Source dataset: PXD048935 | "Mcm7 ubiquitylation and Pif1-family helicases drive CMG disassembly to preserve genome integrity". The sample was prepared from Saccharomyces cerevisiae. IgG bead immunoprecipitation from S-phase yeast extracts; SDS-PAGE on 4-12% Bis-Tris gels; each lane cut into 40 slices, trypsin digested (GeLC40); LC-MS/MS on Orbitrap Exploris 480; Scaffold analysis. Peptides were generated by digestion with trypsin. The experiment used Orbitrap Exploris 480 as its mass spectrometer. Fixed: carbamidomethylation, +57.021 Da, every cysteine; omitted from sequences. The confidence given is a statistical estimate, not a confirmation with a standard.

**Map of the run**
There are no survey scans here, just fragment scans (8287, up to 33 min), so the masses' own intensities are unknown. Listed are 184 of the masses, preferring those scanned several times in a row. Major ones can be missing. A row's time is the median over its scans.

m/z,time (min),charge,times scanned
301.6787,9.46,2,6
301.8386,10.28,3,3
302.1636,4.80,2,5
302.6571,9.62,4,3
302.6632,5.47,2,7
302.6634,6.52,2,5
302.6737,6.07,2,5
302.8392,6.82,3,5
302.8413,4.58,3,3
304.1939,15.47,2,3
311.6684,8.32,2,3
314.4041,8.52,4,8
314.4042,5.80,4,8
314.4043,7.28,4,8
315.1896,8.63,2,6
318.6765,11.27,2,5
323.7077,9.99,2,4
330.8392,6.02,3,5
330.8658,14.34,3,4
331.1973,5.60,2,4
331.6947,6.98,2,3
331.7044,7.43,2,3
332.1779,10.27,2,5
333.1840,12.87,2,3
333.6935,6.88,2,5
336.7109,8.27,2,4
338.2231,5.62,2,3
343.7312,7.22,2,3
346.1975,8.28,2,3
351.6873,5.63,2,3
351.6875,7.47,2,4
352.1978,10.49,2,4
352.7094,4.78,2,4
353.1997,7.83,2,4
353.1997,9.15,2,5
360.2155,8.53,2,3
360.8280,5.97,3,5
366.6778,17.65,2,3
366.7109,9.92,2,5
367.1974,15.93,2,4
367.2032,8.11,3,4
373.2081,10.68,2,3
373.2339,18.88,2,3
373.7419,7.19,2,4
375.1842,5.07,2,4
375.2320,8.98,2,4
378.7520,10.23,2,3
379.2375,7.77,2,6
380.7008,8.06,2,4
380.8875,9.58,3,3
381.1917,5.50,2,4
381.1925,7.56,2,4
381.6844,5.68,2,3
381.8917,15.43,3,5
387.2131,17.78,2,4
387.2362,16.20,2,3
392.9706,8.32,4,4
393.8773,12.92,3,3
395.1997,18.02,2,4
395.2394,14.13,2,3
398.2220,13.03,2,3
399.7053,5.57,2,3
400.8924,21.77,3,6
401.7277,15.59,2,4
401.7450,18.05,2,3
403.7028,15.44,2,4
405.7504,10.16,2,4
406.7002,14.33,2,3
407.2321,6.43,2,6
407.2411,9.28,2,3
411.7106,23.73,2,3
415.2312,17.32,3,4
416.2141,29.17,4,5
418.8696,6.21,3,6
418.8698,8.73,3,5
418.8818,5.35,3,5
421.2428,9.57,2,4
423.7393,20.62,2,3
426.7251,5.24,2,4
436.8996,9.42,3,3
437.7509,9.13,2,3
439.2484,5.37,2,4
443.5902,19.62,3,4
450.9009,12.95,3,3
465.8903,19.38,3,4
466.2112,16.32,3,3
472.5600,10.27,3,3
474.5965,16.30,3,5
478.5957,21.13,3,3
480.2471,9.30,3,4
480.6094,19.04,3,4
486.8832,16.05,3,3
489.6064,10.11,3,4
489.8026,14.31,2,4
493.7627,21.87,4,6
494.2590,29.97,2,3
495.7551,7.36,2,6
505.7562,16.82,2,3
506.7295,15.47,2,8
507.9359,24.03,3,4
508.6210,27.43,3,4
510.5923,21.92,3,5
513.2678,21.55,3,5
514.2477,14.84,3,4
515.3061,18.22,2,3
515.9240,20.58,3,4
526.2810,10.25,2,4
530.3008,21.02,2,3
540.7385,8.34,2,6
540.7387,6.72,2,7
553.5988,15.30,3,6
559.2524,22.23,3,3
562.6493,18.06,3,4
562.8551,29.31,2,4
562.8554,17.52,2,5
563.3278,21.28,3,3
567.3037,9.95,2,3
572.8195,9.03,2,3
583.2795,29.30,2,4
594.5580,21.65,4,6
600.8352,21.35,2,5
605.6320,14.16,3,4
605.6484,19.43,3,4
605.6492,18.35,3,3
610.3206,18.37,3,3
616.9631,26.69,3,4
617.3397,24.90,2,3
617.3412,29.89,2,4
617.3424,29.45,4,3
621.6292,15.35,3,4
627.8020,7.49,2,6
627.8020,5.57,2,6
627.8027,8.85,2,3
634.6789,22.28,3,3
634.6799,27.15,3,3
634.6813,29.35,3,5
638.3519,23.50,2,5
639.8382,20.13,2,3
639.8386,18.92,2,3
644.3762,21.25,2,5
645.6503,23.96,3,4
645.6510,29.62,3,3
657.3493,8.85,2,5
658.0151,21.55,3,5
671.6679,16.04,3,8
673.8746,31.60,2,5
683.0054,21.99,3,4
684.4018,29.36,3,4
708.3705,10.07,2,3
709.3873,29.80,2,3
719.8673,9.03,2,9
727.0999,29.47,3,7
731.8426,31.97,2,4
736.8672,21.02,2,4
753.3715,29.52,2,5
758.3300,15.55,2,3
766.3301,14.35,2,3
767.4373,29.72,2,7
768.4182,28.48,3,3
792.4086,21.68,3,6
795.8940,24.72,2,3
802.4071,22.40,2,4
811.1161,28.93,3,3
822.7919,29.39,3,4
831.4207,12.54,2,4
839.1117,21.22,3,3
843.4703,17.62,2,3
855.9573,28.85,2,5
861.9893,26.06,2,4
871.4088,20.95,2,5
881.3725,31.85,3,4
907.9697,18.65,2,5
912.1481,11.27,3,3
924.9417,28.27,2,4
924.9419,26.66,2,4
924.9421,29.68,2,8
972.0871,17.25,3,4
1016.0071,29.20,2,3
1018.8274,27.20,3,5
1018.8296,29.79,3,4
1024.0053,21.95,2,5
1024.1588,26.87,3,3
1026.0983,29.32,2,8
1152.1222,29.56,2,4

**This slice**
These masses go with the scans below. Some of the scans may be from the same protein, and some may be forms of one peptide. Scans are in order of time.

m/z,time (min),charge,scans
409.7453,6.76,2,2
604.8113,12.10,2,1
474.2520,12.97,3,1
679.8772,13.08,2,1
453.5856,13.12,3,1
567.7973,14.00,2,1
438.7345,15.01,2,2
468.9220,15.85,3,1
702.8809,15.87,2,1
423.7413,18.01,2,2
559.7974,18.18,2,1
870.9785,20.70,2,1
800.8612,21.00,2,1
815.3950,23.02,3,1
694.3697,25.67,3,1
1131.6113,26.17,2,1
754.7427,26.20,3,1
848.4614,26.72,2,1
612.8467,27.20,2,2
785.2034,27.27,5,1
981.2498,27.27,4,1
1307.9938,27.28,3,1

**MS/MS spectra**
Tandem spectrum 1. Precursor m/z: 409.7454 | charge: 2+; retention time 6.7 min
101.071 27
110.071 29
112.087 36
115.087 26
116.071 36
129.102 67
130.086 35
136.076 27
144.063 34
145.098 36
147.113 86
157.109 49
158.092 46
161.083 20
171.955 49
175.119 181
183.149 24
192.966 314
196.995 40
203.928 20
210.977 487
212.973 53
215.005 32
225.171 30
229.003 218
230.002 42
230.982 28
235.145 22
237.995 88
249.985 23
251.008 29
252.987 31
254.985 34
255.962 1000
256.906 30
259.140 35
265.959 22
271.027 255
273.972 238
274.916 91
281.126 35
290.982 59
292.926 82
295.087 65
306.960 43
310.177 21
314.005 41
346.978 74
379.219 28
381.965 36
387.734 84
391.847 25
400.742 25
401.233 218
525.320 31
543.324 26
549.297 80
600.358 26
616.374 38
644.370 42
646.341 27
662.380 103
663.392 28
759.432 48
Interpreted peaks:
175.12 → y1
549.30 → y5
662.38 → y6
543.32 → b5
644.37 → b6
157.11 → y1-H2O
158.09 → y1-NH3
259.14 → y2-NH3
616.37 → a6
400.74 → precursor-H2O++
401.23 → precursor-NH3++
112.09 → R-NH3 immonium
Possible peptides:
1) RITATTR (confidence 90%)
Source protein: DNA replication licensing factor MCM4 (MCM4, P30665)

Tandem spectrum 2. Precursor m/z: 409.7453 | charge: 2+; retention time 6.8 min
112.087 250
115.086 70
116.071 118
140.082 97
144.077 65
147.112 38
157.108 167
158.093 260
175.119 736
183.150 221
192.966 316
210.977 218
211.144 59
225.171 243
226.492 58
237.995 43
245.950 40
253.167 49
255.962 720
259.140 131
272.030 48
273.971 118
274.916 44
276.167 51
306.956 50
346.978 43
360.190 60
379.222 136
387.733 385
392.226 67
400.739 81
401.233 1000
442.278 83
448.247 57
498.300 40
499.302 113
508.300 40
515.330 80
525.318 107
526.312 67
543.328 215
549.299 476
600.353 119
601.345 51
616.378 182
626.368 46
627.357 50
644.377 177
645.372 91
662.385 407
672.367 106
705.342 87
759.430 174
Same precursor as scan 1 and at about the same time. The peaks in common include scan 1's b5, b6, y1, y5 and y6.
Interpreted peaks:
175.12 → y1
276.17 → y2
448.25 → y4
549.30 → y5
662.39 → y6
442.28 → b4
543.33 → b5
644.38 → b6
157.11 → y1-H2O
158.09 → y1-NH3
259.14 → y2-NH3
360.19 → y3-NH3
253.17 → b2-NH3
525.32 → b5-H2O
626.37 → b6-H2O
515.33 → a5
616.38 → a6
400.74 → precursor-H2O++
401.23 → precursor-NH3++
112.09 → R-NH3 immonium
Possible peptides:
1) RITATTR (confidence 99%)
Source protein: DNA replication licensing factor MCM4 (MCM4, P30665)

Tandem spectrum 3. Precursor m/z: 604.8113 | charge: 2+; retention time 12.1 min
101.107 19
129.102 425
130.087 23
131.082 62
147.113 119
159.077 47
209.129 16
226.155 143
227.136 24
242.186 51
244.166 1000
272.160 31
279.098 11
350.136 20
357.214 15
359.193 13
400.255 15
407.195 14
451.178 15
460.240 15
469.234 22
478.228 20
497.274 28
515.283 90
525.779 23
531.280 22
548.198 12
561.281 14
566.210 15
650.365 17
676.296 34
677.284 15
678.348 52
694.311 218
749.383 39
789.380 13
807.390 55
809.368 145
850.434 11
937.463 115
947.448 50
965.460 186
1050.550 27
Interpreted peaks:
147.11 → y1
244.17 → y2
359.19 → y3
460.24 → y4
531.28 → y5
809.37 → y7
937.46 → y8
469.23 → y8++
1050.55 → y9
525.78 → y9++
159.08 → b2
272.16 → b3
400.26 → b4
515.28 → b5
678.35 → b6
749.38 → b7
850.43 → b8
965.46 → b9
129.10 → y1-H2O
130.09 → y1-NH3
226.16 → y2-H2O
227.14 → y2-NH3
497.27 → b5-H2O
947.45 → b9-H2O
131.08 → a2
242.19 → IK internal
279.10 → DY internal
350.14 → DYA internal
357.21 → IKD internal
407.20 → KDY internal
478.23 → KDYA internal
101.11 → K immonium
Possible peptides:
1) SAIKDYATDPK (confidence 99%)
Source protein: DNA replication licensing factor MCM4 (MCM4, P30665)

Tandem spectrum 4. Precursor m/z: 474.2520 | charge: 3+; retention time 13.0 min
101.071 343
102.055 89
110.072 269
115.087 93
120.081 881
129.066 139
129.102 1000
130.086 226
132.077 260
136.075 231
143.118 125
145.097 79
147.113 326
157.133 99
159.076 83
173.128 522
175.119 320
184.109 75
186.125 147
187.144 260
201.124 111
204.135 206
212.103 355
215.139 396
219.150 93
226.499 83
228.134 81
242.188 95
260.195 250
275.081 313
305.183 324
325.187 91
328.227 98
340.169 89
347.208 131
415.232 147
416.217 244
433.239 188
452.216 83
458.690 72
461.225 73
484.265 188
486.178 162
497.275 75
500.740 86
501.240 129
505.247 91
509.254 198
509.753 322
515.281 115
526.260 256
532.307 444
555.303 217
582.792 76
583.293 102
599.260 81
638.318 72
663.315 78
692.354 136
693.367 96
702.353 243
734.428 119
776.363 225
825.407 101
Interpreted peaks:
147.11 → y1
204.14 → y2
305.18 → y3
433.24 → y4
532.31 → y5
159.08 → b2
515.28 → b5
776.36 → b7
129.10 → y1-H2O
130.09 → y1-NH3
186.13 → y2-H2O
415.23 → y4-H2O
416.22 → y4-NH3
497.28 → b5-H2O
101.07 → Q immonium
Possible peptides:
1) TGKIDM[+15.9949]NLVQTGK (confidence 99%)
Source protein: DNA replication licensing factor MCM4 (MCM4, P30665)

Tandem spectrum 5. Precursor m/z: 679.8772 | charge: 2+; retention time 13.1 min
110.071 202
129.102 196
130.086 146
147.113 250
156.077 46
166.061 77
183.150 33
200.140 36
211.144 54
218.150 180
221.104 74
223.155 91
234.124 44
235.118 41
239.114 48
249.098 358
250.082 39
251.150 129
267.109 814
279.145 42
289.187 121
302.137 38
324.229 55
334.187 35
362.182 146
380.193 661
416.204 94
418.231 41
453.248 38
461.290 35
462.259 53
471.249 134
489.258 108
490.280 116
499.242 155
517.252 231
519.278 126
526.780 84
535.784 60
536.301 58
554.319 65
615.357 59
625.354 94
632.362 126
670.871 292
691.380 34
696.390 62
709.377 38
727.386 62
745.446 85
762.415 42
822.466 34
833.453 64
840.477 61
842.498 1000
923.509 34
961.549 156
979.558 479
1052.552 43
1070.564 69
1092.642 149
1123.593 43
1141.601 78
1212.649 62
Interpreted peaks:
147.11 → y1
218.15 → y2
289.19 → y3
418.23 → y4
519.28 → y5
632.36 → y6
745.45 → y7
842.50 → y8
979.56 → y9
490.28 → y9++
1092.64 → y10
615.36 → y11++
267.11 → b2
380.19 → b3
517.25 → b4
727.39 → b6
840.48 → b7
1070.56 → b9
535.78 → b9++
1141.60 → b10
1212.65 → b11
129.10 → y1-H2O
130.09 → y1-NH3
200.14 → y2-H2O
961.55 → y9-H2O
249.10 → b2-H2O
362.18 → b3-H2O
499.24 → b4-H2O
709.38 → b6-H2O
822.47 → b7-H2O
923.51 → b8-H2O
462.26 → b8-H2O++
1052.55 → b9-H2O
526.78 → b9-H2O++
1123.59 → b10-H2O
239.11 → a2
489.26 → a4
670.87 → precursor-H2O++
183.15 → PI-CO internal
211.14 → PI internal
223.16 → HI-CO internal
235.12 → HP internal
251.15 → HI internal
302.14 → TEA internal
324.23 → PII internal
461.29 → IHPI internal
554.32 → PIITE internal
625.35 → PIITEA internal
110.07 → H immonium
Possible peptides:
1) EHIHPIITEAAK (confidence 99%)
Source protein: DNA replication licensing factor MCM4 (MCM4, P30665)

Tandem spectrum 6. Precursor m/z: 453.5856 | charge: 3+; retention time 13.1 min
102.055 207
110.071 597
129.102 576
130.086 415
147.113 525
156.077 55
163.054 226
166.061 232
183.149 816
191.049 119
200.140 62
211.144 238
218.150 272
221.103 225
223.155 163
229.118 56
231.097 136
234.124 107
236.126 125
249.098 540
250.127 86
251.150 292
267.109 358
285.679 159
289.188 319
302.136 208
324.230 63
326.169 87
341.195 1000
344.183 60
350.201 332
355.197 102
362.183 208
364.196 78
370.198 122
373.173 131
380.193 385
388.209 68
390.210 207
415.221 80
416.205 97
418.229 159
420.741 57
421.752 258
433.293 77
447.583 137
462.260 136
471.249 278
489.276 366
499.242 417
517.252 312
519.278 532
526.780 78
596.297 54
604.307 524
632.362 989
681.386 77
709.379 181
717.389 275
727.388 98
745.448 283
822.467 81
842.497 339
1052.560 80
The same neutral mass as scan 5, in a different charge state and at about the same time. Recurring here: scan 5's y1, y2, y3, y4, y5, y6, y7 and y8.
Interpreted peaks:
147.11 → y1
218.15 → y2
289.19 → y3
418.23 → y4
519.28 → y5
632.36 → y6
745.45 → y7
842.50 → y8
421.75 → y8++
267.11 → b2
380.19 → b3
517.25 → b4
727.39 → b6
364.20 → b6++
420.74 → b7++
129.10 → y1-H2O
130.09 → y1-NH3
200.14 → y2-H2O
249.10 → b2-H2O
362.18 → b3-H2O
499.24 → b4-H2O
250.13 → b4-H2O++
596.30 → b5-H2O
709.38 → b6-H2O
822.47 → b7-H2O
462.26 → b8-H2O++
1052.56 → b9-H2O
526.78 → b9-H2O++
102.06 → a1
447.58 → precursor-H2O+++
183.15 → PI-CO internal
211.14 → PI internal
223.16 → HI-CO internal
231.10 → TE internal
251.15 → HI internal
302.14 → TEA internal
324.23 → PII internal
326.17 → ITE-H2O internal
344.18 → ITE internal
373.17 → TEAA internal
388.21 → HIH internal
415.22 → ITEA internal
110.07 → H immonium
Possible peptides:
1) EHIHPIITEAAK (confidence 99%)
Source protein: DNA replication licensing factor MCM4 (MCM4, P30665)

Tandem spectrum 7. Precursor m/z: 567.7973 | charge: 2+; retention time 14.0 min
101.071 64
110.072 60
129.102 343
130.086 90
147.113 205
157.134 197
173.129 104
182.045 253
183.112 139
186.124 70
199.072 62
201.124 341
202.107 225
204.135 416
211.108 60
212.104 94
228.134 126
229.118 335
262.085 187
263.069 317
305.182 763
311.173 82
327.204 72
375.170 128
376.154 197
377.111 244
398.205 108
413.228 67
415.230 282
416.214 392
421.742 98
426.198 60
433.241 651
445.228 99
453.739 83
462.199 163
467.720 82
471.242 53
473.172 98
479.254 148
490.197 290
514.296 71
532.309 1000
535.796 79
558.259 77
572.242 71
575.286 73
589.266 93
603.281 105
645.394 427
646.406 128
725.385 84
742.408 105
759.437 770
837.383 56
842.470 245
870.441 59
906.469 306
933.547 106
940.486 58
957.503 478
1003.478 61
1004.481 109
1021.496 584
Relative to scan 4, this peptide measures about 286.15 Da lighter. Shared peaks include scan 4's y1, y2, y3, y4 and y5. Moved by the same mass: that scan's b7 to 490.20 (b4 here).
Interpreted peaks:
147.11 → y1
204.14 → y2
305.18 → y3
433.24 → y4
532.31 → y5
645.39 → y6
759.44 → y7
906.47 → y8
453.74 → y8++
1021.50 → y9
229.12 → b2
376.15 → b3
490.20 → b4
603.28 → b5
129.10 → y1-H2O
130.09 → y1-NH3
186.12 → y2-H2O
415.23 → y4-H2O
416.21 → y4-NH3
514.30 → y5-H2O
742.41 → y7-NH3
842.47 → y8-CH4SO
421.74 → y8-CH4SO++
445.23 → y8-NH3++
957.50 → y9-CH4SO
1003.48 → y9-H2O
1004.48 → y9-NH3
211.11 → b2-H2O
426.20 → b4-CH4SO
473.17 → b4-NH3
201.12 → a2
462.20 → a4
575.29 → a5
535.80 → precursor-CH4SO++
228.13 → NL internal
262.09 → M[+15.9949]N internal
263.07 → DM[+15.9949] internal
327.20 → NLV internal
375.17 → M[+15.9949]NL internal
377.11 → DM[+15.9949]N internal
101.07 → Q immonium
Possible peptides:
1) IDM[+15.9949]NLVQTGK (confidence 99%)
Source protein: DNA replication licensing factor MCM4 (MCM4, P30665)

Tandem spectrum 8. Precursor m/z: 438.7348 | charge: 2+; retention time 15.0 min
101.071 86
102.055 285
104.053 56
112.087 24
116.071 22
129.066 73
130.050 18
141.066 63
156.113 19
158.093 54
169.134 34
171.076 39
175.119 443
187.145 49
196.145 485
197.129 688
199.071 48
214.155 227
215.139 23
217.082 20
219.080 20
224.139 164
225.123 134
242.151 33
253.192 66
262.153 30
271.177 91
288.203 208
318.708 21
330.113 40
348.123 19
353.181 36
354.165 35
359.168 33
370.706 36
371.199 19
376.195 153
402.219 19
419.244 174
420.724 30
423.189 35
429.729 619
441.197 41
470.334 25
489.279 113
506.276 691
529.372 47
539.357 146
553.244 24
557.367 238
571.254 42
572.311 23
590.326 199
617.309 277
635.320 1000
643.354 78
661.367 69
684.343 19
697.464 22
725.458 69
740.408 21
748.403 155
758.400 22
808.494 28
Interpreted peaks:
175.12 → y1
288.20 → y2
419.24 → y3
506.28 → y4
635.32 → y5
748.40 → y6
242.15 → b2
158.09 → y1-NH3
271.18 → y2-NH3
402.22 → y3-NH3
617.31 → y5-H2O
224.14 → b2-H2O
225.12 → b2-NH3
353.18 → b3-H2O
354.17 → b3-NH3
441.20 → b4-NH3
571.25 → b5-H2O
684.34 → b6-H2O
101.07 → a1
214.16 → a2
429.73 → precursor-H2O++
199.07 → ES-H2O internal
217.08 → ES internal
219.08 → SM internal
330.11 → ESM-H2O internal
348.12 → ESM internal
102.06 → E immonium
104.05 → M immonium
112.09 → R-NH3 immonium
Possible peptides:
1) QLESMIR (confidence 99%)
Source protein: DNA replication licensing factor MCM4 (MCM4, P30665) (or a close relative)

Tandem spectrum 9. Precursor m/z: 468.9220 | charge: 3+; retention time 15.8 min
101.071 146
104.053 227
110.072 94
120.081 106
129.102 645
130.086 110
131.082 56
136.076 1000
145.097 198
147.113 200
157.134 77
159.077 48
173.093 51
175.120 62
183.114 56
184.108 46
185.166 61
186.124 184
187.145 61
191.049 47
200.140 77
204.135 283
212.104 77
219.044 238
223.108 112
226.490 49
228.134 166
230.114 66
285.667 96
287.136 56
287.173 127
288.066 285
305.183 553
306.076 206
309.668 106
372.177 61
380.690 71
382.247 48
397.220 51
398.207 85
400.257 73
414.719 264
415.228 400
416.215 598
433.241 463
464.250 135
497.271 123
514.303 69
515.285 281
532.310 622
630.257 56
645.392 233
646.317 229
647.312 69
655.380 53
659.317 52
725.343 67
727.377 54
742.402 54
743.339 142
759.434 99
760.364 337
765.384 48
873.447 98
Compared with scan 4, this peptide measures about 15.99 Da lighter. The peaks in common include that scan's b2, b5, y1, y2, y3, y4 and y5. Moved by the same mass: that scan's b7 to 760.36.
Interpreted peaks:
147.11 → y1
204.14 → y2
305.18 → y3
433.24 → y4
532.31 → y5
645.39 → y6
759.43 → y7
159.08 → b2
287.17 → b3
400.26 → b4
515.29 → b5
646.32 → b6
760.36 → b7
380.69 → b7++
873.45 → b8
129.10 → y1-H2O
130.09 → y1-NH3
186.12 → y2-H2O
415.23 → y4-H2O
416.22 → y4-NH3
514.30 → y5-H2O
742.40 → y7-NH3
382.25 → b4-H2O
497.27 → b5-H2O
743.34 → b7-NH3
372.18 → b7-NH3++
131.08 → a2
200.14 → NL-CO internal
212.10 → QT-H2O internal
228.13 → NL internal
230.11 → QT internal
287.14 → QTG internal
101.07 → Q immonium
104.05 → M immonium
Possible peptides:
1) TGKIDMNLVQTGK (confidence 99%)
Source protein: DNA replication licensing factor MCM4 (MCM4, P30665)

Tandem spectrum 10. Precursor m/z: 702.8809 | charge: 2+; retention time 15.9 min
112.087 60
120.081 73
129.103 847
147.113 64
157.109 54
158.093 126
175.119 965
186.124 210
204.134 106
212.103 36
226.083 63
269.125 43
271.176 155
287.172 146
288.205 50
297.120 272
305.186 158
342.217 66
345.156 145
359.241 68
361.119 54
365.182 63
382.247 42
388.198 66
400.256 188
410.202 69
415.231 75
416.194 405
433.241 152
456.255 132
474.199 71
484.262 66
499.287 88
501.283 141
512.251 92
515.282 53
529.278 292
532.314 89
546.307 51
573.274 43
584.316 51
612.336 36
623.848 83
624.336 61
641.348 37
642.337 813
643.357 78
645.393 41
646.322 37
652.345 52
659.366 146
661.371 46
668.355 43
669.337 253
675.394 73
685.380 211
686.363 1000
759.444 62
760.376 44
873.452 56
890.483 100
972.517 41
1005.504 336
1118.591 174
The same neutral mass as scan 9, at another charge and at about the same time. Recurring here: scan 9's b8, y1, y2, y3, y4, y5, y6 and y7.
Interpreted peaks:
147.11 → y1
204.13 → y2
305.19 → y3
433.24 → y4
532.31 → y5
645.39 → y6
759.44 → y7
890.48 → y8
1005.50 → y9
1118.59 → y10
623.85 → y11++
652.35 → y12++
287.17 → b3
400.26 → b4
515.28 → b5
646.32 → b6
760.38 → b7
873.45 → b8
972.52 → b9
129.10 → y1-H2O
186.12 → y2-H2O
415.23 → y4-H2O
643.36 → y12-H2O++
382.25 → b4-H2O
361.12 → DMN internal
474.20 → IDMN internal
Possible peptides:
1) TGKIDMNLVQTGK (confidence 99%)
Source protein: DNA replication licensing factor MCM4 (MCM4, P30665)

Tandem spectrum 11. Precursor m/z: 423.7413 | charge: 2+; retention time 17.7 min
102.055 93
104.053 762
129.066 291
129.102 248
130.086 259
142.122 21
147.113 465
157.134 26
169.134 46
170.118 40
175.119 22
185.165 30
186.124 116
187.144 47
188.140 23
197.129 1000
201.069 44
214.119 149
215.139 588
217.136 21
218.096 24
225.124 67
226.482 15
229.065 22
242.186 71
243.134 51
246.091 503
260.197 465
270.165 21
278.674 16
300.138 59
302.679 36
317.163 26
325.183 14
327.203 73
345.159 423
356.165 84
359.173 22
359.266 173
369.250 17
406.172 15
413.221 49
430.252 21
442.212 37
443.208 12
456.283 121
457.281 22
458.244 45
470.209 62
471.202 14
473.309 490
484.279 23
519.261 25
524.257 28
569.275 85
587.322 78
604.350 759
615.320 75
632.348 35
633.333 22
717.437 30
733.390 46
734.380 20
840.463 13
Interpreted peaks:
147.11 → y1
260.20 → y2
359.27 → y3
473.31 → y4
604.35 → y5
302.68 → y5++
717.44 → y6
243.13 → b2
129.10 → y1-H2O
130.09 → y1-NH3
242.19 → y2-H2O
456.28 → y4-NH3
587.32 → y5-NH3
225.12 → b2-H2O
356.17 → b3-H2O
470.21 → b4-H2O
569.28 → b5-H2O
102.06 → a1
215.14 → a2
186.12 → NV-CO internal
214.12 → NV internal
218.10 → MN-CO internal
246.09 → MN internal
327.20 → NVL internal
345.16 → MNV internal
359.17 → IMN internal
458.24 → IMNV internal
104.05 → M immonium
Possible peptides:
1) EIMNVLK (confidence 99%)
Source protein: DNA replication licensing factor MCM4 (MCM4, P30665)

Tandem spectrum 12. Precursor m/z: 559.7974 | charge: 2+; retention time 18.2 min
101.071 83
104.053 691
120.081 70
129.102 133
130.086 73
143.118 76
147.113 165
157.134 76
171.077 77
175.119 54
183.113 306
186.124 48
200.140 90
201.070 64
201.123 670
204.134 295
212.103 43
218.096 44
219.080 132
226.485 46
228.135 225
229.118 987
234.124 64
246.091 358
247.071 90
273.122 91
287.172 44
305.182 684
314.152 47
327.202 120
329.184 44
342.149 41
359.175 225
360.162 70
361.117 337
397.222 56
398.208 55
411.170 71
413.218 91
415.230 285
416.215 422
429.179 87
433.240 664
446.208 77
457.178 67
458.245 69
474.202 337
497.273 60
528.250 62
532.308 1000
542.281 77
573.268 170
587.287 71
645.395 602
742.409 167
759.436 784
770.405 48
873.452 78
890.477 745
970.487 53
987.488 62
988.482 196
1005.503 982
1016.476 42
Compared with scan 7, this peptide measures about 16.00 Da lighter. Shared peaks include scan 7's b2, y1, y2, y3, y4, y5, y6 and y7. Shifted by that mass: scan 7's b3 to 360.16, b4 to 474.20, b5 to 587.29, y8 to 890.48, y9 to 1005.50.
Interpreted peaks:
147.11 → y1
204.13 → y2
305.18 → y3
433.24 → y4
532.31 → y5
645.40 → y6
759.44 → y7
890.48 → y8
1005.50 → y9
229.12 → b2
360.16 → b3
474.20 → b4
587.29 → b5
129.10 → y1-H2O
130.09 → y1-NH3
186.12 → y2-H2O
287.17 → y3-H2O
415.23 → y4-H2O
416.22 → y4-NH3
742.41 → y7-NH3
873.45 → y8-NH3
987.49 → y9-H2O
988.48 → y9-NH3
342.15 → b3-H2O
457.18 → b4-NH3
201.12 → a2
446.21 → a4
200.14 → NL-CO internal
218.10 → MN-CO internal
228.14 → NL internal
246.09 → MN internal
327.20 → NLV internal
329.18 → VQT internal
359.18 → MNL internal
361.12 → DMN internal
458.25 → MNLV internal
101.07 → Q immonium
104.05 → M immonium
Possible peptides:
1) IDMNLVQTGK (confidence 99%)
Source protein: DNA replication licensing factor MCM4 (MCM4, P30665)

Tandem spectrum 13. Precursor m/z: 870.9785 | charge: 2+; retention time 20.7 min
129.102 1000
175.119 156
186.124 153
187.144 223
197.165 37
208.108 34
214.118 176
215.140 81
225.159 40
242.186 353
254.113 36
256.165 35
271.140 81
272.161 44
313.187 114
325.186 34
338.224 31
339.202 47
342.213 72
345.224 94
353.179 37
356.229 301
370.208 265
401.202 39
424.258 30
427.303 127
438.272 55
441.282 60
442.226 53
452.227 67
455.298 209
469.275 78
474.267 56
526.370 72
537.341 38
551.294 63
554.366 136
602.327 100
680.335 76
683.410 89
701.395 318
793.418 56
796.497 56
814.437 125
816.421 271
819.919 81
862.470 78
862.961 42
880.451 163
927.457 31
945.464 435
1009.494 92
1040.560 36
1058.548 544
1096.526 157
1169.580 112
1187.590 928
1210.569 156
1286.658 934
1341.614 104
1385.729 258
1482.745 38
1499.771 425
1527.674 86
Interpreted peaks:
175.12 → y1
345.22 → y3
474.27 → y4
602.33 → y5
701.40 → y6
816.42 → y7
945.46 → y8
1058.55 → y9
1187.59 → y10
1286.66 → y11
1385.73 → y12
1499.77 → y13
814.44 → y14++
242.19 → b2
356.23 → b3
455.30 → b4
554.37 → b5
683.41 → b6
796.50 → b7
1040.56 → b9
927.46 → y8-H2O
1169.58 → y10-H2O
1482.75 → y13-NH3
225.16 → b2-NH3
339.20 → b3-NH3
438.27 → b4-NH3
537.34 → b5-NH3
427.30 → a4
526.37 → a5
862.47 → precursor-NH3++
186.12 → NV-CO internal
214.12 → NV internal
313.19 → NVV internal
342.21 → KNV internal
441.28 → KNVV internal
442.23 → NVVE internal
Possible peptides:
1) LKNVVELEDVQEAVR (confidence 99%)
Source protein: DNA replication licensing factor MCM4 (MCM4, P30665)
Another precursor seems to contribute: TLGEMNSESLEVNYR (2+, m/z 871.41): b2 215.14, b3 272.16, b4 401.20, y3 452.23, y4 551.29, y5 680.34, y6 793.42, y7 880.45, y8 1009.49, y9 1096.53, y10 1210.57, y11 1341.61, y13 1527.67

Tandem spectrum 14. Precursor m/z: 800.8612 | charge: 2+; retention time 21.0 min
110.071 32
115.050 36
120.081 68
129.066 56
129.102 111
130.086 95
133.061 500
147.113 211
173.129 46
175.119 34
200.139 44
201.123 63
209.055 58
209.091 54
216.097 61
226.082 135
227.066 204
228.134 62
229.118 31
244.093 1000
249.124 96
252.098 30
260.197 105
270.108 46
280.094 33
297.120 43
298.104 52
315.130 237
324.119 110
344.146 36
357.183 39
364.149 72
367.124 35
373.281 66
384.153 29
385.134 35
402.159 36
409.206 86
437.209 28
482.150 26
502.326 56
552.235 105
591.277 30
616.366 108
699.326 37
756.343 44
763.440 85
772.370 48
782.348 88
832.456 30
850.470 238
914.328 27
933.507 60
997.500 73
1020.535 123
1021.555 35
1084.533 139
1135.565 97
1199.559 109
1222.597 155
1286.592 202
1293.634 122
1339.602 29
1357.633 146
Interpreted peaks:
147.11 → y1
260.20 → y2
373.28 → y3
502.33 → y4
616.37 → y5
763.44 → y6
850.47 → y7
997.50 → y8
1084.53 → y9
1199.56 → y10
1286.59 → y11
1357.63 → y12
244.09 → b2
315.13 → b3
402.16 → b4
129.10 → y1-H2O
130.09 → y1-NH3
832.46 → y7-H2O
933.51 → y8-CH4SO
1020.54 → y9-CH4SO
1135.57 → y10-CH4SO
591.28 → y10-H2O++
1222.60 → y11-CH4SO
1293.63 → y12-CH4SO
226.08 → b2-H2O
227.07 → b2-NH3
297.12 → b3-H2O
298.10 → b3-NH3
384.15 → b4-H2O
385.13 → b4-NH3
216.10 → a2
120.08 → F immonium
Possible peptides:
1) DQASDSM[+15.9949]SFNELIK (confidence 99%)
Source protein: DNA replication licensing factor MCM4 (MCM4, P30665)

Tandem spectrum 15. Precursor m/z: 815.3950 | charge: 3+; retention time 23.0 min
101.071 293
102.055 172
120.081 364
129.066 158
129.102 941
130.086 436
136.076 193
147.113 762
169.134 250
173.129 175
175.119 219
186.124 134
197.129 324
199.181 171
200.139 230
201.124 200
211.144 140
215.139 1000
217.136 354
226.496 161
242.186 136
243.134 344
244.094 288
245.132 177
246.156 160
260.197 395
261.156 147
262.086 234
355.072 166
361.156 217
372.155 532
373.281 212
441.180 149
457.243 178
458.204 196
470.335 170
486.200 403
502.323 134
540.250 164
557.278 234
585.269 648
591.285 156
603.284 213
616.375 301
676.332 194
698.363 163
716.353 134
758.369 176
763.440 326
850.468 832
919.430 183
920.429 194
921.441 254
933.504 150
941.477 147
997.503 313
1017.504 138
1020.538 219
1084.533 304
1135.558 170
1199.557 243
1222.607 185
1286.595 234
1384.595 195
Compared with scan 14, this peptide measures about 843.46 Da heavier. Recurring here: scan 14's y3, y4, y6, y7, y8, y9, y10 and y11.
Interpreted peaks:
147.11 → y1
260.20 → y2
373.28 → y3
502.32 → y4
763.44 → y6
850.47 → y7
997.50 → y8
1084.53 → y9
1199.56 → y10
1286.60 → y11
243.13 → b2
603.28 → b5
129.10 → y1-H2O
130.09 → y1-NH3
242.19 → y2-H2O
933.50 → y8-CH4SO
1020.54 → y9-CH4SO
1135.56 → y10-CH4SO
591.29 → y10-H2O++
372.16 → b3-H2O
486.20 → b4-H2O
585.27 → b5-H2O
941.48 → b8-H2O
102.06 → a1
215.14 → a2
244.09 → DQ internal
262.09 → M[+15.9949]N internal
361.16 → M[+15.9949]NV internal
101.07 → Q immonium
120.08 → F immonium
Possible peptides:
1) EIM[+15.9949]NVLKDQASDSM[+15.9949]SFNELIK (confidence 99%)
Source protein: DNA replication licensing factor MCM4 (MCM4, P30665)

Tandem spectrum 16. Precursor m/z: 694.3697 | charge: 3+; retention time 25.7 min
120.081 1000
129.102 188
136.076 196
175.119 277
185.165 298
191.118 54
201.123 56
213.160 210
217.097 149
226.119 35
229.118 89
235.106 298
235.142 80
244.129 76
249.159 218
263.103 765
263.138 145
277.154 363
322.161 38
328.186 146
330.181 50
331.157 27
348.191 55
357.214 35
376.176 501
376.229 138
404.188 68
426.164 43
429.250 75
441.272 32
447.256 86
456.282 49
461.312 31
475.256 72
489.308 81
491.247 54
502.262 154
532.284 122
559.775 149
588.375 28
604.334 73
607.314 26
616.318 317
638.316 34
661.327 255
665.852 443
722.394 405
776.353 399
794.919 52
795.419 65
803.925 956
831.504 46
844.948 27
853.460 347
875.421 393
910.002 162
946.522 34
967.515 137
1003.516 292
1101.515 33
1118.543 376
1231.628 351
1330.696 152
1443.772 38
Interpreted peaks:
175.12 → y1
404.19 → y3
532.28 → y4
661.33 → y5
776.35 → y6
875.42 → y7
1003.52 → y8
502.26 → y8++
1118.54 → y9
559.78 → y9++
1231.63 → y10
616.32 → y10++
1330.70 → y11
665.85 → y11++
1443.77 → y12
722.39 → y12++
803.93 → y13++
853.46 → y14++
910.00 → y15++
967.52 → y16++
263.10 → b2
475.26 → b4
638.32 → b5
322.16 → y5-H2O++
1101.52 → y9-NH3
607.31 → y10-H2O++
794.92 → y13-H2O++
795.42 → y13-NH3++
844.95 → y14-NH3++
235.11 → a2
348.19 → a3
185.17 → LV-CO internal
201.12 → DL-CO internal
213.16 → LV internal
229.12 → DL internal
235.14 → VY-CO internal
244.13 → DK internal
249.16 → YL-CO internal
263.14 → VY internal
277.15 → YL internal
328.19 → DLV internal
357.21 → LDK internal
441.27 → LVLD internal
456.28 → VLDK internal
489.31 → LVYL internal
491.25 → DLVY internal
120.08 → F immonium
136.08 → Y immonium
Possible peptides:
1) FDLVYLVLDKVDEKNDR (confidence 99%)
Source protein: DNA replication licensing factor MCM4 (MCM4, P30665)

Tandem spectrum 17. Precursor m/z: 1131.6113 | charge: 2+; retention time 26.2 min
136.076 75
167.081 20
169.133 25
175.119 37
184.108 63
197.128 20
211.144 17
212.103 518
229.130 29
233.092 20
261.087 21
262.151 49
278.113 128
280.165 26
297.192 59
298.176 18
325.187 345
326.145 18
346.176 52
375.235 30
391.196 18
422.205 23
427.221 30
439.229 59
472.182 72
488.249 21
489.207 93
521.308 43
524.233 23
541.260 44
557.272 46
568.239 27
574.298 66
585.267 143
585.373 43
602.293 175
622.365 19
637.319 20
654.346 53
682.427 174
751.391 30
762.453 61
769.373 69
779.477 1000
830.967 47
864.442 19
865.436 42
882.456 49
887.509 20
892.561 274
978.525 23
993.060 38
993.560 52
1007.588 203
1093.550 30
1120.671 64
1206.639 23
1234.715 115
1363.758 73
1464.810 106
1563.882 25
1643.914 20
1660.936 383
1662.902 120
Interpreted peaks:
175.12 → y1
262.15 → y2
375.24 → y3
585.37 → y5
682.43 → y6
779.48 → y7
892.56 → y8
1007.59 → y9
1120.67 → y10
1234.72 → y11
1363.76 → y12
1464.81 → y13
1563.88 → y14
1660.94 → y15
830.97 → y15++
887.51 → y16++
993.06 → y18++
278.11 → b2
489.21 → b4
602.29 → b5
762.45 → y7-NH3
1643.91 → y15-NH3
261.09 → b2-NH3
472.18 → b4-NH3
585.27 → b5-NH3
574.30 → a5
169.13 → PV-CO internal
184.11 → NP-CO internal
197.13 → PV internal
211.14 → LP internal
212.10 → NP internal
280.17 → PVT-H2O internal
298.18 → PVT internal
325.19 → PNL internal
326.15 → NPN internal
427.22 → PVTE internal
439.23 → NPNL internal
521.31 → PNLPV internal
541.26 → PVTEN internal
654.35 → PVTENI internal
136.08 → Y immonium
993.56 → y18++ 13C
Possible peptides:
1) YNPNLPVTENIDLPPPLLSR (confidence 99%)
Source protein: DNA replication licensing factor MCM4 (MCM4, P30665)

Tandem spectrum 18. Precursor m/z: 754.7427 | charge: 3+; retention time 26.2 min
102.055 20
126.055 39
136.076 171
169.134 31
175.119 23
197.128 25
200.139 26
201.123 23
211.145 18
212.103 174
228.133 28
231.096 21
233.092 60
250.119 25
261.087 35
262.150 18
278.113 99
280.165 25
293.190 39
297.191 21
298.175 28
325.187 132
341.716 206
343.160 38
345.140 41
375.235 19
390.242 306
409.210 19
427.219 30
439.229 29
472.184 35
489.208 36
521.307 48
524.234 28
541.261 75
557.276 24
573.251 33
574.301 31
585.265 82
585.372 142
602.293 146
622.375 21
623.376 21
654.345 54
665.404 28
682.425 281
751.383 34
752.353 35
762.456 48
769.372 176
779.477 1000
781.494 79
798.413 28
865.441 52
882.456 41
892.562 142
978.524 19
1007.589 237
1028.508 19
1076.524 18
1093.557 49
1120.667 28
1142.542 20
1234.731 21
Same neutral mass as scan 17, in a different charge state and at about the same time. The peaks in common include scan 17's y2, y3, y5, y6, y7, y8, y9 and y10.
Interpreted peaks:
175.12 → y1
262.15 → y2
375.24 → y3
585.37 → y5
293.19 → y5++
682.43 → y6
341.72 → y6++
779.48 → y7
390.24 → y7++
892.56 → y8
1007.59 → y9
1120.67 → y10
278.11 → b2
489.21 → b4
602.29 → b5
798.41 → b7
1028.51 → b9
1142.54 → b10
665.40 → y6-NH3
762.46 → y7-NH3
261.09 → b2-NH3
472.18 → b4-NH3
585.27 → b5-NH3
250.12 → a2
574.30 → a5
169.13 → PV-CO internal
197.13 → PV internal
200.14 → NL-CO internal
201.12 → VT internal
211.15 → LP internal
212.10 → NP internal
228.13 → NL internal
231.10 → TE internal
280.17 → PVT-H2O internal
298.18 → PVT internal
325.19 → PNL internal
343.16 → NID internal
345.14 → TEN internal
427.22 → PVTE internal
439.23 → NPNL internal
521.31 → PNLPV internal
541.26 → PVTEN internal
654.35 → PVTENI internal
102.06 → E immonium
136.08 → Y immonium
Possible peptides:
1) YNPNLPVTENIDLPPPLLSR (confidence 99%)
Source protein: DNA replication licensing factor MCM4 (MCM4, P30665)

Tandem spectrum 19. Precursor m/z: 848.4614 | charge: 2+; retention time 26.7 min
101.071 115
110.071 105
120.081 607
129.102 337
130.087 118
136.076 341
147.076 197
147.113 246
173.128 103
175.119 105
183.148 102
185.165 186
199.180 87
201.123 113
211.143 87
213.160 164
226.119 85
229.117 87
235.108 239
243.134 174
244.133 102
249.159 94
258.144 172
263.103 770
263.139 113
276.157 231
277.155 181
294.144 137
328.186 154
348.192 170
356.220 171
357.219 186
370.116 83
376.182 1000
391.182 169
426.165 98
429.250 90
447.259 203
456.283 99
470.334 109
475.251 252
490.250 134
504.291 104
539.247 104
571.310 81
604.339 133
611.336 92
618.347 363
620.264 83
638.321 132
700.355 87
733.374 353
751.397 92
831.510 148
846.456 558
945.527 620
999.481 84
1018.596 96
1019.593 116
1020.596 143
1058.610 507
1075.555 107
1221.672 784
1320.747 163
Against scan 16, this peptide measures about 385.18 Da lighter. Shared peaks include scan 16's b2, b4 and b5. Moved by the same mass: scan 16's y6 to 391.18 (y3 here), y7 to 490.25 (y4 here), y8 to 618.35 (y5 here), y9 to 733.37 (y6 here), y10 to 846.46 (y7 here).
Interpreted peaks:
147.11 → y1
276.16 → y2
391.18 → y3
490.25 → y4
618.35 → y5
733.37 → y6
846.46 → y7
945.53 → y8
1058.61 → y9
1221.67 → y10
611.34 → y10++
1320.75 → y11
263.10 → b2
376.18 → b3
475.25 → b4
638.32 → b5
751.40 → b6
129.10 → y1-H2O
130.09 → y1-NH3
258.14 → y2-H2O
235.11 → a2
348.19 → a3
447.26 → a4
185.17 → LV-CO internal
201.12 → DL-CO internal
213.16 → LV internal
229.12 → DL internal
249.16 → YL-CO internal
263.14 → VY internal
277.16 → YL internal
328.19 → DLV internal
456.28 → VLDK internal
120.08 → F immonium
136.08 → Y immonium
Possible peptides:
1) FDLVYLVLDKVDEK (confidence 99%)
Source protein: DNA replication licensing factor MCM4 (MCM4, P30665)

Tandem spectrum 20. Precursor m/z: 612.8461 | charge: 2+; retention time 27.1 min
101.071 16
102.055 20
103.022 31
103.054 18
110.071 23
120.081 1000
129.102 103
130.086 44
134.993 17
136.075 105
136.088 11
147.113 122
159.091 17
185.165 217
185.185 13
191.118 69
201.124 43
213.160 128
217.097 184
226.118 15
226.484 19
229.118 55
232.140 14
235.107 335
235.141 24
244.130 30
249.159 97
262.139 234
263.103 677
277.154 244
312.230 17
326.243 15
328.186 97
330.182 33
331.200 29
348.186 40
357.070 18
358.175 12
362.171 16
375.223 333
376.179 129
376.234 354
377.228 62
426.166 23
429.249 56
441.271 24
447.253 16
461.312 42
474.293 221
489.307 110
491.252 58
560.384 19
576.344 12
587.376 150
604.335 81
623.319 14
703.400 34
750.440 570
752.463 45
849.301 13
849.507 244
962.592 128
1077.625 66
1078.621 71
Against scan 19, the neutral mass is about 471.23 Da lighter. Shared peaks include that scan's b2 and y1. Shifted by that mass: that scan's y6 to 262.14 (y2 here), y7 to 375.22 (y3 here), y8 to 474.29 (y4 here), y9 to 587.38 (y5 here), y10 to 750.44 (y6 here).
Interpreted peaks:
147.11 → y1
262.14 → y2
375.22 → y3
474.29 → y4
587.38 → y5
750.44 → y6
849.51 → y7
962.59 → y8
1077.63 → y9
263.10 → b2
129.10 → y1-H2O
130.09 → y1-NH3
244.13 → y2-H2O
358.18 → b3-H2O
235.11 → a2
604.34 → precursor-NH3++
185.17 → LV-CO internal
201.12 → DL-CO internal
213.16 → LV internal
229.12 → DL internal
249.16 → YL-CO internal
277.15 → YL internal
326.24 → LVL internal
328.19 → DLV internal
441.27 → LVLD internal
489.31 → LVYL internal
491.25 → DLVY internal
120.08 → F immonium
136.08 → Y immonium
1078.62 → y9 13C
Possible peptides:
1) FDLVYLVLDK (confidence 99%)
Source protein: DNA replication licensing factor MCM4 (MCM4, P30665)

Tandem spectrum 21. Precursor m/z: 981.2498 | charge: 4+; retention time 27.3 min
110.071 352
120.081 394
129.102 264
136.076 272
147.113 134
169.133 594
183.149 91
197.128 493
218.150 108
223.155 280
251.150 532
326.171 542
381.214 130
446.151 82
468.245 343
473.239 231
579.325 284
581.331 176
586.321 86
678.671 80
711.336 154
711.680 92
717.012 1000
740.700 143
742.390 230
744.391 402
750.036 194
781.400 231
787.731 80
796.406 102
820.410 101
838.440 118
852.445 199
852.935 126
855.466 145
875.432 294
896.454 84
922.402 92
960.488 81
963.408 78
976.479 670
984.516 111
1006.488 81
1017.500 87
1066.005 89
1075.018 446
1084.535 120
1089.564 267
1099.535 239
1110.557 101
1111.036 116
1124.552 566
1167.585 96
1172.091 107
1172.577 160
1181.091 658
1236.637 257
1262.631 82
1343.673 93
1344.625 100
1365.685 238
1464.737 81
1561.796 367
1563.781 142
Interpreted peaks:
147.11 → y1
218.15 → y2
381.21 → y3
468.25 → y4
581.33 → y5
744.39 → y6
875.43 → y7
976.48 → y8
1089.56 → y9
1236.64 → y10
1365.69 → y11
1464.74 → y12
1561.80 → y13
781.40 → y13++
251.15 → b2
579.33 → b5
742.39 → b6
855.47 → b7
984.52 → b8
1099.54 → b9
852.45 → b14++
1017.50 → b17++
678.67 → b17+++
1075.02 → b18++
717.01 → b18+++
1124.55 → b19++
750.04 → b19+++
1181.09 → b20++
787.73 → b20+++
1343.67 → b23++
129.10 → y1-H2O
838.44 → b7-NH3
1066.01 → b18-H2O++
1172.09 → b20-H2O++
1172.58 → b20-NH3++
223.16 → a2
169.13 → PV-CO internal
197.13 → PV internal
326.17 → PVE internal
446.15 → SQDD internal
473.24 → PVEF internal
586.32 → PVEFL internal
110.07 → H immonium
120.08 → F immonium
136.08 → Y immonium
Possible peptides:
1) HLTNLYLEDKPEHISQDDVLPVEFLTMYISYAK (confidence 99%)
Source protein: DNA replication licensing factor MCM4 (MCM4, P30665)

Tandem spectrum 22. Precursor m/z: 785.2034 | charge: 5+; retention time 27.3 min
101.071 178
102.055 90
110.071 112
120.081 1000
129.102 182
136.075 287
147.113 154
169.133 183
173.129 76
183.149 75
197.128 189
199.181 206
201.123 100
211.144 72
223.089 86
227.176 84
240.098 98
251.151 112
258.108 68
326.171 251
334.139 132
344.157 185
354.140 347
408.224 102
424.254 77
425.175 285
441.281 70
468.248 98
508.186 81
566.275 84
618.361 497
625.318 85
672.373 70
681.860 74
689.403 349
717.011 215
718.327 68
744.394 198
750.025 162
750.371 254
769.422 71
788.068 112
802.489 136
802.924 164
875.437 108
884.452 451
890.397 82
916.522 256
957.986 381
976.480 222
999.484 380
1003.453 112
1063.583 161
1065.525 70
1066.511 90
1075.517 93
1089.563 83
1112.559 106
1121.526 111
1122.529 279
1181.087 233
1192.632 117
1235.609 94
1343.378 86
The same neutral mass as scan 21, at another charge and at about the same time. The peaks in common include that scan's b19+++, b20++, y1, y4, y6, y7, y8 and y9.
Interpreted peaks:
147.11 → y1
468.25 → y4
744.39 → y6
875.44 → y7
976.48 → y8
1089.56 → y9
251.15 → b2
717.01 → b18+++
750.03 → b19+++
1181.09 → b20++
1235.61 → b31+++
129.10 → y1-H2O
201.12 → y2-NH3
1066.51 → b18-NH3++
326.17 → PVE internal
101.07 → Q immonium
102.06 → E immonium
110.07 → H immonium
120.08 → F immonium
136.08 → Y immonium
Possible peptides:
1) HLTNLYLEDKPEHISQDDVLPVEFLTMYISYAK (confidence 90%)
Source protein: DNA replication licensing factor MCM4 (MCM4, P30665)

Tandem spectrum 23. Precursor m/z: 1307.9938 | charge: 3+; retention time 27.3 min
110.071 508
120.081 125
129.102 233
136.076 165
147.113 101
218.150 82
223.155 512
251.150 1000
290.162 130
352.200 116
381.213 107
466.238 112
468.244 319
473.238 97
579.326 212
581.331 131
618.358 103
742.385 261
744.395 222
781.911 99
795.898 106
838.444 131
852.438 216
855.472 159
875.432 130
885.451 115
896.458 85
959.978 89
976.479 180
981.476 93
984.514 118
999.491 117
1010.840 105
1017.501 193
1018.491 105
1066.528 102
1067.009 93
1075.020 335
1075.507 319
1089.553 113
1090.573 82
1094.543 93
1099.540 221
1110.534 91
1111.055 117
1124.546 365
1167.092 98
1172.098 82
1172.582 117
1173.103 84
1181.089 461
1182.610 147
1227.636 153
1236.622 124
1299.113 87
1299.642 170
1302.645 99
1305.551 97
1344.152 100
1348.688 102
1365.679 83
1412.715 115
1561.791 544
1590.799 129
Same neutral mass as scan 21, at another charge and at about the same time. Recurring here: that scan's y5, y6, y7, y8, y9, y10, y11 and y13.
Interpreted peaks:
147.11 → y1
218.15 → y2
381.21 → y3
468.24 → y4
581.33 → y5
744.40 → y6
875.43 → y7
976.48 → y8
1089.55 → y9
1236.62 → y10
1365.68 → y11
1561.79 → y13
1066.53 → y18++
1299.64 → y22++
251.15 → b2
352.20 → b3
466.24 → b4
579.33 → b5
290.16 → b5++
742.39 → b6
855.47 → b7
984.51 → b8
1099.54 → b9
1227.64 → b10
1590.80 → b13
795.90 → b13++
852.44 → b14++
959.98 → b16++
1017.50 → b17++
1075.02 → b18++
1124.55 → b19++
1181.09 → b20++
129.10 → y1-H2O
838.44 → b7-NH3
1172.10 → b20-H2O++
1172.58 → b20-NH3++
223.16 → a2
473.24 → PVEF internal
110.07 → H immonium
120.08 → F immonium
136.08 → Y immonium
Possible peptides:
1) HLTNLYLEDKPEHISQDDVLPVEFLTMYISYAK (confidence 99%)
Source protein: DNA replication licensing factor MCM4 (MCM4, P30665)

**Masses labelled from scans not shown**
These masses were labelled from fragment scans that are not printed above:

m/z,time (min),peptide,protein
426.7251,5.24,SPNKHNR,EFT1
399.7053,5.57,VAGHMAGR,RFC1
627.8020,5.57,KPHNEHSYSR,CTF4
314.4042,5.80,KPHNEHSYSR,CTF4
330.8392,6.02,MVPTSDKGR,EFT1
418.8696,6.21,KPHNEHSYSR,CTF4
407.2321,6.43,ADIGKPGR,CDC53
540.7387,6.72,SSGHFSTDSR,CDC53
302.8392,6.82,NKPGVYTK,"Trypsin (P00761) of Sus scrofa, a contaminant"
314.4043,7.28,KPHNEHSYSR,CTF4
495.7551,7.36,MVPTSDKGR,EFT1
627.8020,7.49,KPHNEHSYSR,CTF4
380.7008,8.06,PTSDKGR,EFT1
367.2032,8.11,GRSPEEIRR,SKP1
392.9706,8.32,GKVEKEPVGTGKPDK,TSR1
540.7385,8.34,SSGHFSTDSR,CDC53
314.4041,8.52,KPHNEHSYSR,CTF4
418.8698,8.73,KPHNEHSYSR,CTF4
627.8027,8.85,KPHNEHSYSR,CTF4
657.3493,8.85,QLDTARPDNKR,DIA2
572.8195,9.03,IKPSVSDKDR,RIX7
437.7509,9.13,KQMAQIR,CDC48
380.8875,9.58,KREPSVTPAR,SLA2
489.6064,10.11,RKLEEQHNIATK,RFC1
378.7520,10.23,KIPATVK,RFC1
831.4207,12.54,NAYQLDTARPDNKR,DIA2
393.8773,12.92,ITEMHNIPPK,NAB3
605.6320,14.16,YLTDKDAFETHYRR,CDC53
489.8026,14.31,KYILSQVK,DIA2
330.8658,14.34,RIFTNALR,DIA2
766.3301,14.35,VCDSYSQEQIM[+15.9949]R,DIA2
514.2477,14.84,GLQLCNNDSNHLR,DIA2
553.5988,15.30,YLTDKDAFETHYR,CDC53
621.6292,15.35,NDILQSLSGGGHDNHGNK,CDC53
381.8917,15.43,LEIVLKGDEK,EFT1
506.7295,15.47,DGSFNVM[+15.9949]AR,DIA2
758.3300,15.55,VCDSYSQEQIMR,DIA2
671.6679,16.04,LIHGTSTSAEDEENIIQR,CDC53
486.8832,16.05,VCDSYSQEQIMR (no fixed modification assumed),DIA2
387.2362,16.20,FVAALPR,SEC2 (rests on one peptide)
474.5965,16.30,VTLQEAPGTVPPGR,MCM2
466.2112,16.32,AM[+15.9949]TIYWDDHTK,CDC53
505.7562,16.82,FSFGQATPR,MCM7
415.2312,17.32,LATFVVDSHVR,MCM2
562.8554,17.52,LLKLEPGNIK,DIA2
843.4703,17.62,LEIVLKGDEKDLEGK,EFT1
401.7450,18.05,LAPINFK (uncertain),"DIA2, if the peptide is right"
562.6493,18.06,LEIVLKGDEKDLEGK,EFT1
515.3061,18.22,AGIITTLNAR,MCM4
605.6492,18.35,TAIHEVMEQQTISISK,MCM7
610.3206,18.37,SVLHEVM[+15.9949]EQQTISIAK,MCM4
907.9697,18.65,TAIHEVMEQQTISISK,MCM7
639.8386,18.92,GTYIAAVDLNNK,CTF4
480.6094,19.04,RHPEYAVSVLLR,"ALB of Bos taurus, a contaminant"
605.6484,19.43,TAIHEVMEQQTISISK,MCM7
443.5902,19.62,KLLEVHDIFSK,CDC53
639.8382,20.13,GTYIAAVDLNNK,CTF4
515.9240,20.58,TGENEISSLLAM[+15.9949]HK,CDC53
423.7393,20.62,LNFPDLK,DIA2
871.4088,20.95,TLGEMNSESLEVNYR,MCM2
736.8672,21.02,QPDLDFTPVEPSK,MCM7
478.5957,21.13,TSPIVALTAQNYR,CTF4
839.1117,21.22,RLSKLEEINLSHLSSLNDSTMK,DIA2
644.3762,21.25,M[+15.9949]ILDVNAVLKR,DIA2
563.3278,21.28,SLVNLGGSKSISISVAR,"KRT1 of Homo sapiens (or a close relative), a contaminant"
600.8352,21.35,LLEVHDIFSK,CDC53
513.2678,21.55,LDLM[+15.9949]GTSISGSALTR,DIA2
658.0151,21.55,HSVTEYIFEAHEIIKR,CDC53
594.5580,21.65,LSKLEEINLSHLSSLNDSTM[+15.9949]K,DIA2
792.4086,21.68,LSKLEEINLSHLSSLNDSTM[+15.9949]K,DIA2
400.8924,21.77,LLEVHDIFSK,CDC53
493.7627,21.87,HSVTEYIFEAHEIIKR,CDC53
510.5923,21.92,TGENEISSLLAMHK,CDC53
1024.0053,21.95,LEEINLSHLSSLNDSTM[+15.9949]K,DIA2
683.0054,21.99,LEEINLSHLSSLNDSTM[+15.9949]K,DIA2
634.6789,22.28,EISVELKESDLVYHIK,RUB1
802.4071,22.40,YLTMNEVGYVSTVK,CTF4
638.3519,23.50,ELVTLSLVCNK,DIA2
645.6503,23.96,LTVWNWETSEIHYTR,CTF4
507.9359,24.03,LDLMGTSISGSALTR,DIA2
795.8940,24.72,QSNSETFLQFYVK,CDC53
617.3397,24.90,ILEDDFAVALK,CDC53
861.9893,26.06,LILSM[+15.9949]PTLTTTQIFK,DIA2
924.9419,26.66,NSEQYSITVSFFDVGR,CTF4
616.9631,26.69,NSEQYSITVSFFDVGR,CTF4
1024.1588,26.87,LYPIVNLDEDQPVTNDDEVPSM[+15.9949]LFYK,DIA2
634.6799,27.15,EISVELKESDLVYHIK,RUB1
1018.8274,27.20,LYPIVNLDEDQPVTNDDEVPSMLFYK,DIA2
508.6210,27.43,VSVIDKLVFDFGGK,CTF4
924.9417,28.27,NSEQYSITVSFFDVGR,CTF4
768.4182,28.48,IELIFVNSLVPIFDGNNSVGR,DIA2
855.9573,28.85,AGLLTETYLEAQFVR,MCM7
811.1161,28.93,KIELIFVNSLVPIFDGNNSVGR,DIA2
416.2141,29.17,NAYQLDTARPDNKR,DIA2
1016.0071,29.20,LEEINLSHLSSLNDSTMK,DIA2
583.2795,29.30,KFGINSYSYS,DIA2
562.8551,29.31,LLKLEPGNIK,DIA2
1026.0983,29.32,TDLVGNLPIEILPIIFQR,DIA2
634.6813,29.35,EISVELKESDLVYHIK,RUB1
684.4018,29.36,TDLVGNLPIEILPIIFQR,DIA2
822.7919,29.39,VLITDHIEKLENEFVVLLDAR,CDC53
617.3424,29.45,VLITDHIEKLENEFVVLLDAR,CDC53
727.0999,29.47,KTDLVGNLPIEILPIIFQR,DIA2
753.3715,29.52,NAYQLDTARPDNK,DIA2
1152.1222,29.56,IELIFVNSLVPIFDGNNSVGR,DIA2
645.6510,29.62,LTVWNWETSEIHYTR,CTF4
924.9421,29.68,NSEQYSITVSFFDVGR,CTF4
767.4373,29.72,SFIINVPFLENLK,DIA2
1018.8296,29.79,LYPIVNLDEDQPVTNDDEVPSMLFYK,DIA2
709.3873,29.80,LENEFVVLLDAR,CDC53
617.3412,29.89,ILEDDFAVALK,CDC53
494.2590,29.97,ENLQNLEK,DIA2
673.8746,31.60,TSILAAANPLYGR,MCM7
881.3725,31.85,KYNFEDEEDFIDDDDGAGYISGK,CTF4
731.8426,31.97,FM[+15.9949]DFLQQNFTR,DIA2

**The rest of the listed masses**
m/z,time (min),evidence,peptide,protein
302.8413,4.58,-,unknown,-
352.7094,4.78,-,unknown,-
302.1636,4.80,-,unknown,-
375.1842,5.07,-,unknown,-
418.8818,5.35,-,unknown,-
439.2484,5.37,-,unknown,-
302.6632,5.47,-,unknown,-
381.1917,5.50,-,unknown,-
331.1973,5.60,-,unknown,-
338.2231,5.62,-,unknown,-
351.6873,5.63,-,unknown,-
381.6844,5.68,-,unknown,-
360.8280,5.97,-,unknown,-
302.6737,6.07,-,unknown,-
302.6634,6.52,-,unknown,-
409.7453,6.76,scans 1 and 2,RITATTR,MCM4
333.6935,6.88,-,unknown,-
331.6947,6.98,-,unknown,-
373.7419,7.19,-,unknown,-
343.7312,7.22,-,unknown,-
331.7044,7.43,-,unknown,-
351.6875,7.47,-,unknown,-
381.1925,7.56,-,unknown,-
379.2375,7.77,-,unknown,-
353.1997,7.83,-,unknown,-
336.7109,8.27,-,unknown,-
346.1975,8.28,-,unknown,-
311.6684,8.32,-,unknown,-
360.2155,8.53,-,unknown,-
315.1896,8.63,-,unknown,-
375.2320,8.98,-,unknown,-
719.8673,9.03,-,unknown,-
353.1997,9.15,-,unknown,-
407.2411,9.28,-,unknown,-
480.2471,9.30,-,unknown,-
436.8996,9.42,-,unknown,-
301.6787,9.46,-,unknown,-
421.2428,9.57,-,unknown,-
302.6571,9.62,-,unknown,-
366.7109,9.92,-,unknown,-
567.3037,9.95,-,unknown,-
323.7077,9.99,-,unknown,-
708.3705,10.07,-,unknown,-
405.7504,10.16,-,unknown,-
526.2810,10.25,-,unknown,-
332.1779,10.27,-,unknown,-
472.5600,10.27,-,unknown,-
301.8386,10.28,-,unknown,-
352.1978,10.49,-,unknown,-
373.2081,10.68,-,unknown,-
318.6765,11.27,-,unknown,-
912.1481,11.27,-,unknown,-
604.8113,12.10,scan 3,SAIKDYATDPK,MCM4
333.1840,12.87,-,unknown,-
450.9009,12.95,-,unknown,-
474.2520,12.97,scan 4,TGKIDM[+15.9949]NLVQTGK,MCM4
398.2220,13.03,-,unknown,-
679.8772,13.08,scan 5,EHIHPIITEAAK,MCM4
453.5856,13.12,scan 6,EHIHPIITEAAK,MCM4
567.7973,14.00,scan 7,IDM[+15.9949]NLVQTGK,MCM4
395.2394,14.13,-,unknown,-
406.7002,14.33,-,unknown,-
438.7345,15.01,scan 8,QLESMIR,MCM4 (or a close relative)
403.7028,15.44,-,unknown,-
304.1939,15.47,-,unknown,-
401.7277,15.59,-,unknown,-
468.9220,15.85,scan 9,TGKIDMNLVQTGK,MCM4
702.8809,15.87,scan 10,TGKIDMNLVQTGK,MCM4
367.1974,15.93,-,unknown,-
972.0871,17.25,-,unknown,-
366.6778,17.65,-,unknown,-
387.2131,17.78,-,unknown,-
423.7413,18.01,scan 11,EIMNVLK,MCM4
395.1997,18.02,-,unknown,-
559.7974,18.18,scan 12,IDMNLVQTGK,MCM4
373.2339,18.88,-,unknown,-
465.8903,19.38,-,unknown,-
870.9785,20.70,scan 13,LKNVVELEDVQEAVR,MCM4
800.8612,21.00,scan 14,DQASDSM[+15.9949]SFNELIK,MCM4
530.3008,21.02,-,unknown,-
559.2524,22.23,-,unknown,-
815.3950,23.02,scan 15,EIM[+15.9949]NVLKDQASDSM[+15.9949]SFNELIK,MCM4
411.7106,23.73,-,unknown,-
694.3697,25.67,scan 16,FDLVYLVLDKVDEKNDR,MCM4
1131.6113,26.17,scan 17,YNPNLPVTENIDLPPPLLSR,MCM4
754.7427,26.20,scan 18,YNPNLPVTENIDLPPPLLSR,MCM4
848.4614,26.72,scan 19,FDLVYLVLDKVDEK,MCM4
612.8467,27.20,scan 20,FDLVYLVLDK,MCM4
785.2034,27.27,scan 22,HLTNLYLEDKPEHISQDDVLPVEFLTMYISYAK,MCM4
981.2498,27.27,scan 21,HLTNLYLEDKPEHISQDDVLPVEFLTMYISYAK,MCM4
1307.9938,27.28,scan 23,HLTNLYLEDKPEHISQDDVLPVEFLTMYISYAK,MCM4

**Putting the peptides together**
- Scans 1, 2, 3, 4, 5, 6, 7, 8, 9, 10, 11, 12, 13, 14, 15, 16, 17, 18, 19, 20, 21, 22 and 23: 15 peptides of DNA replication licensing factor MCM4 (MCM4, P30665). These scans cover residues 682-718, 723-767, 790-803, 813-827, 831-854 and 868-888 of its 933 residues. 1 of the peptides could also come from a close relative.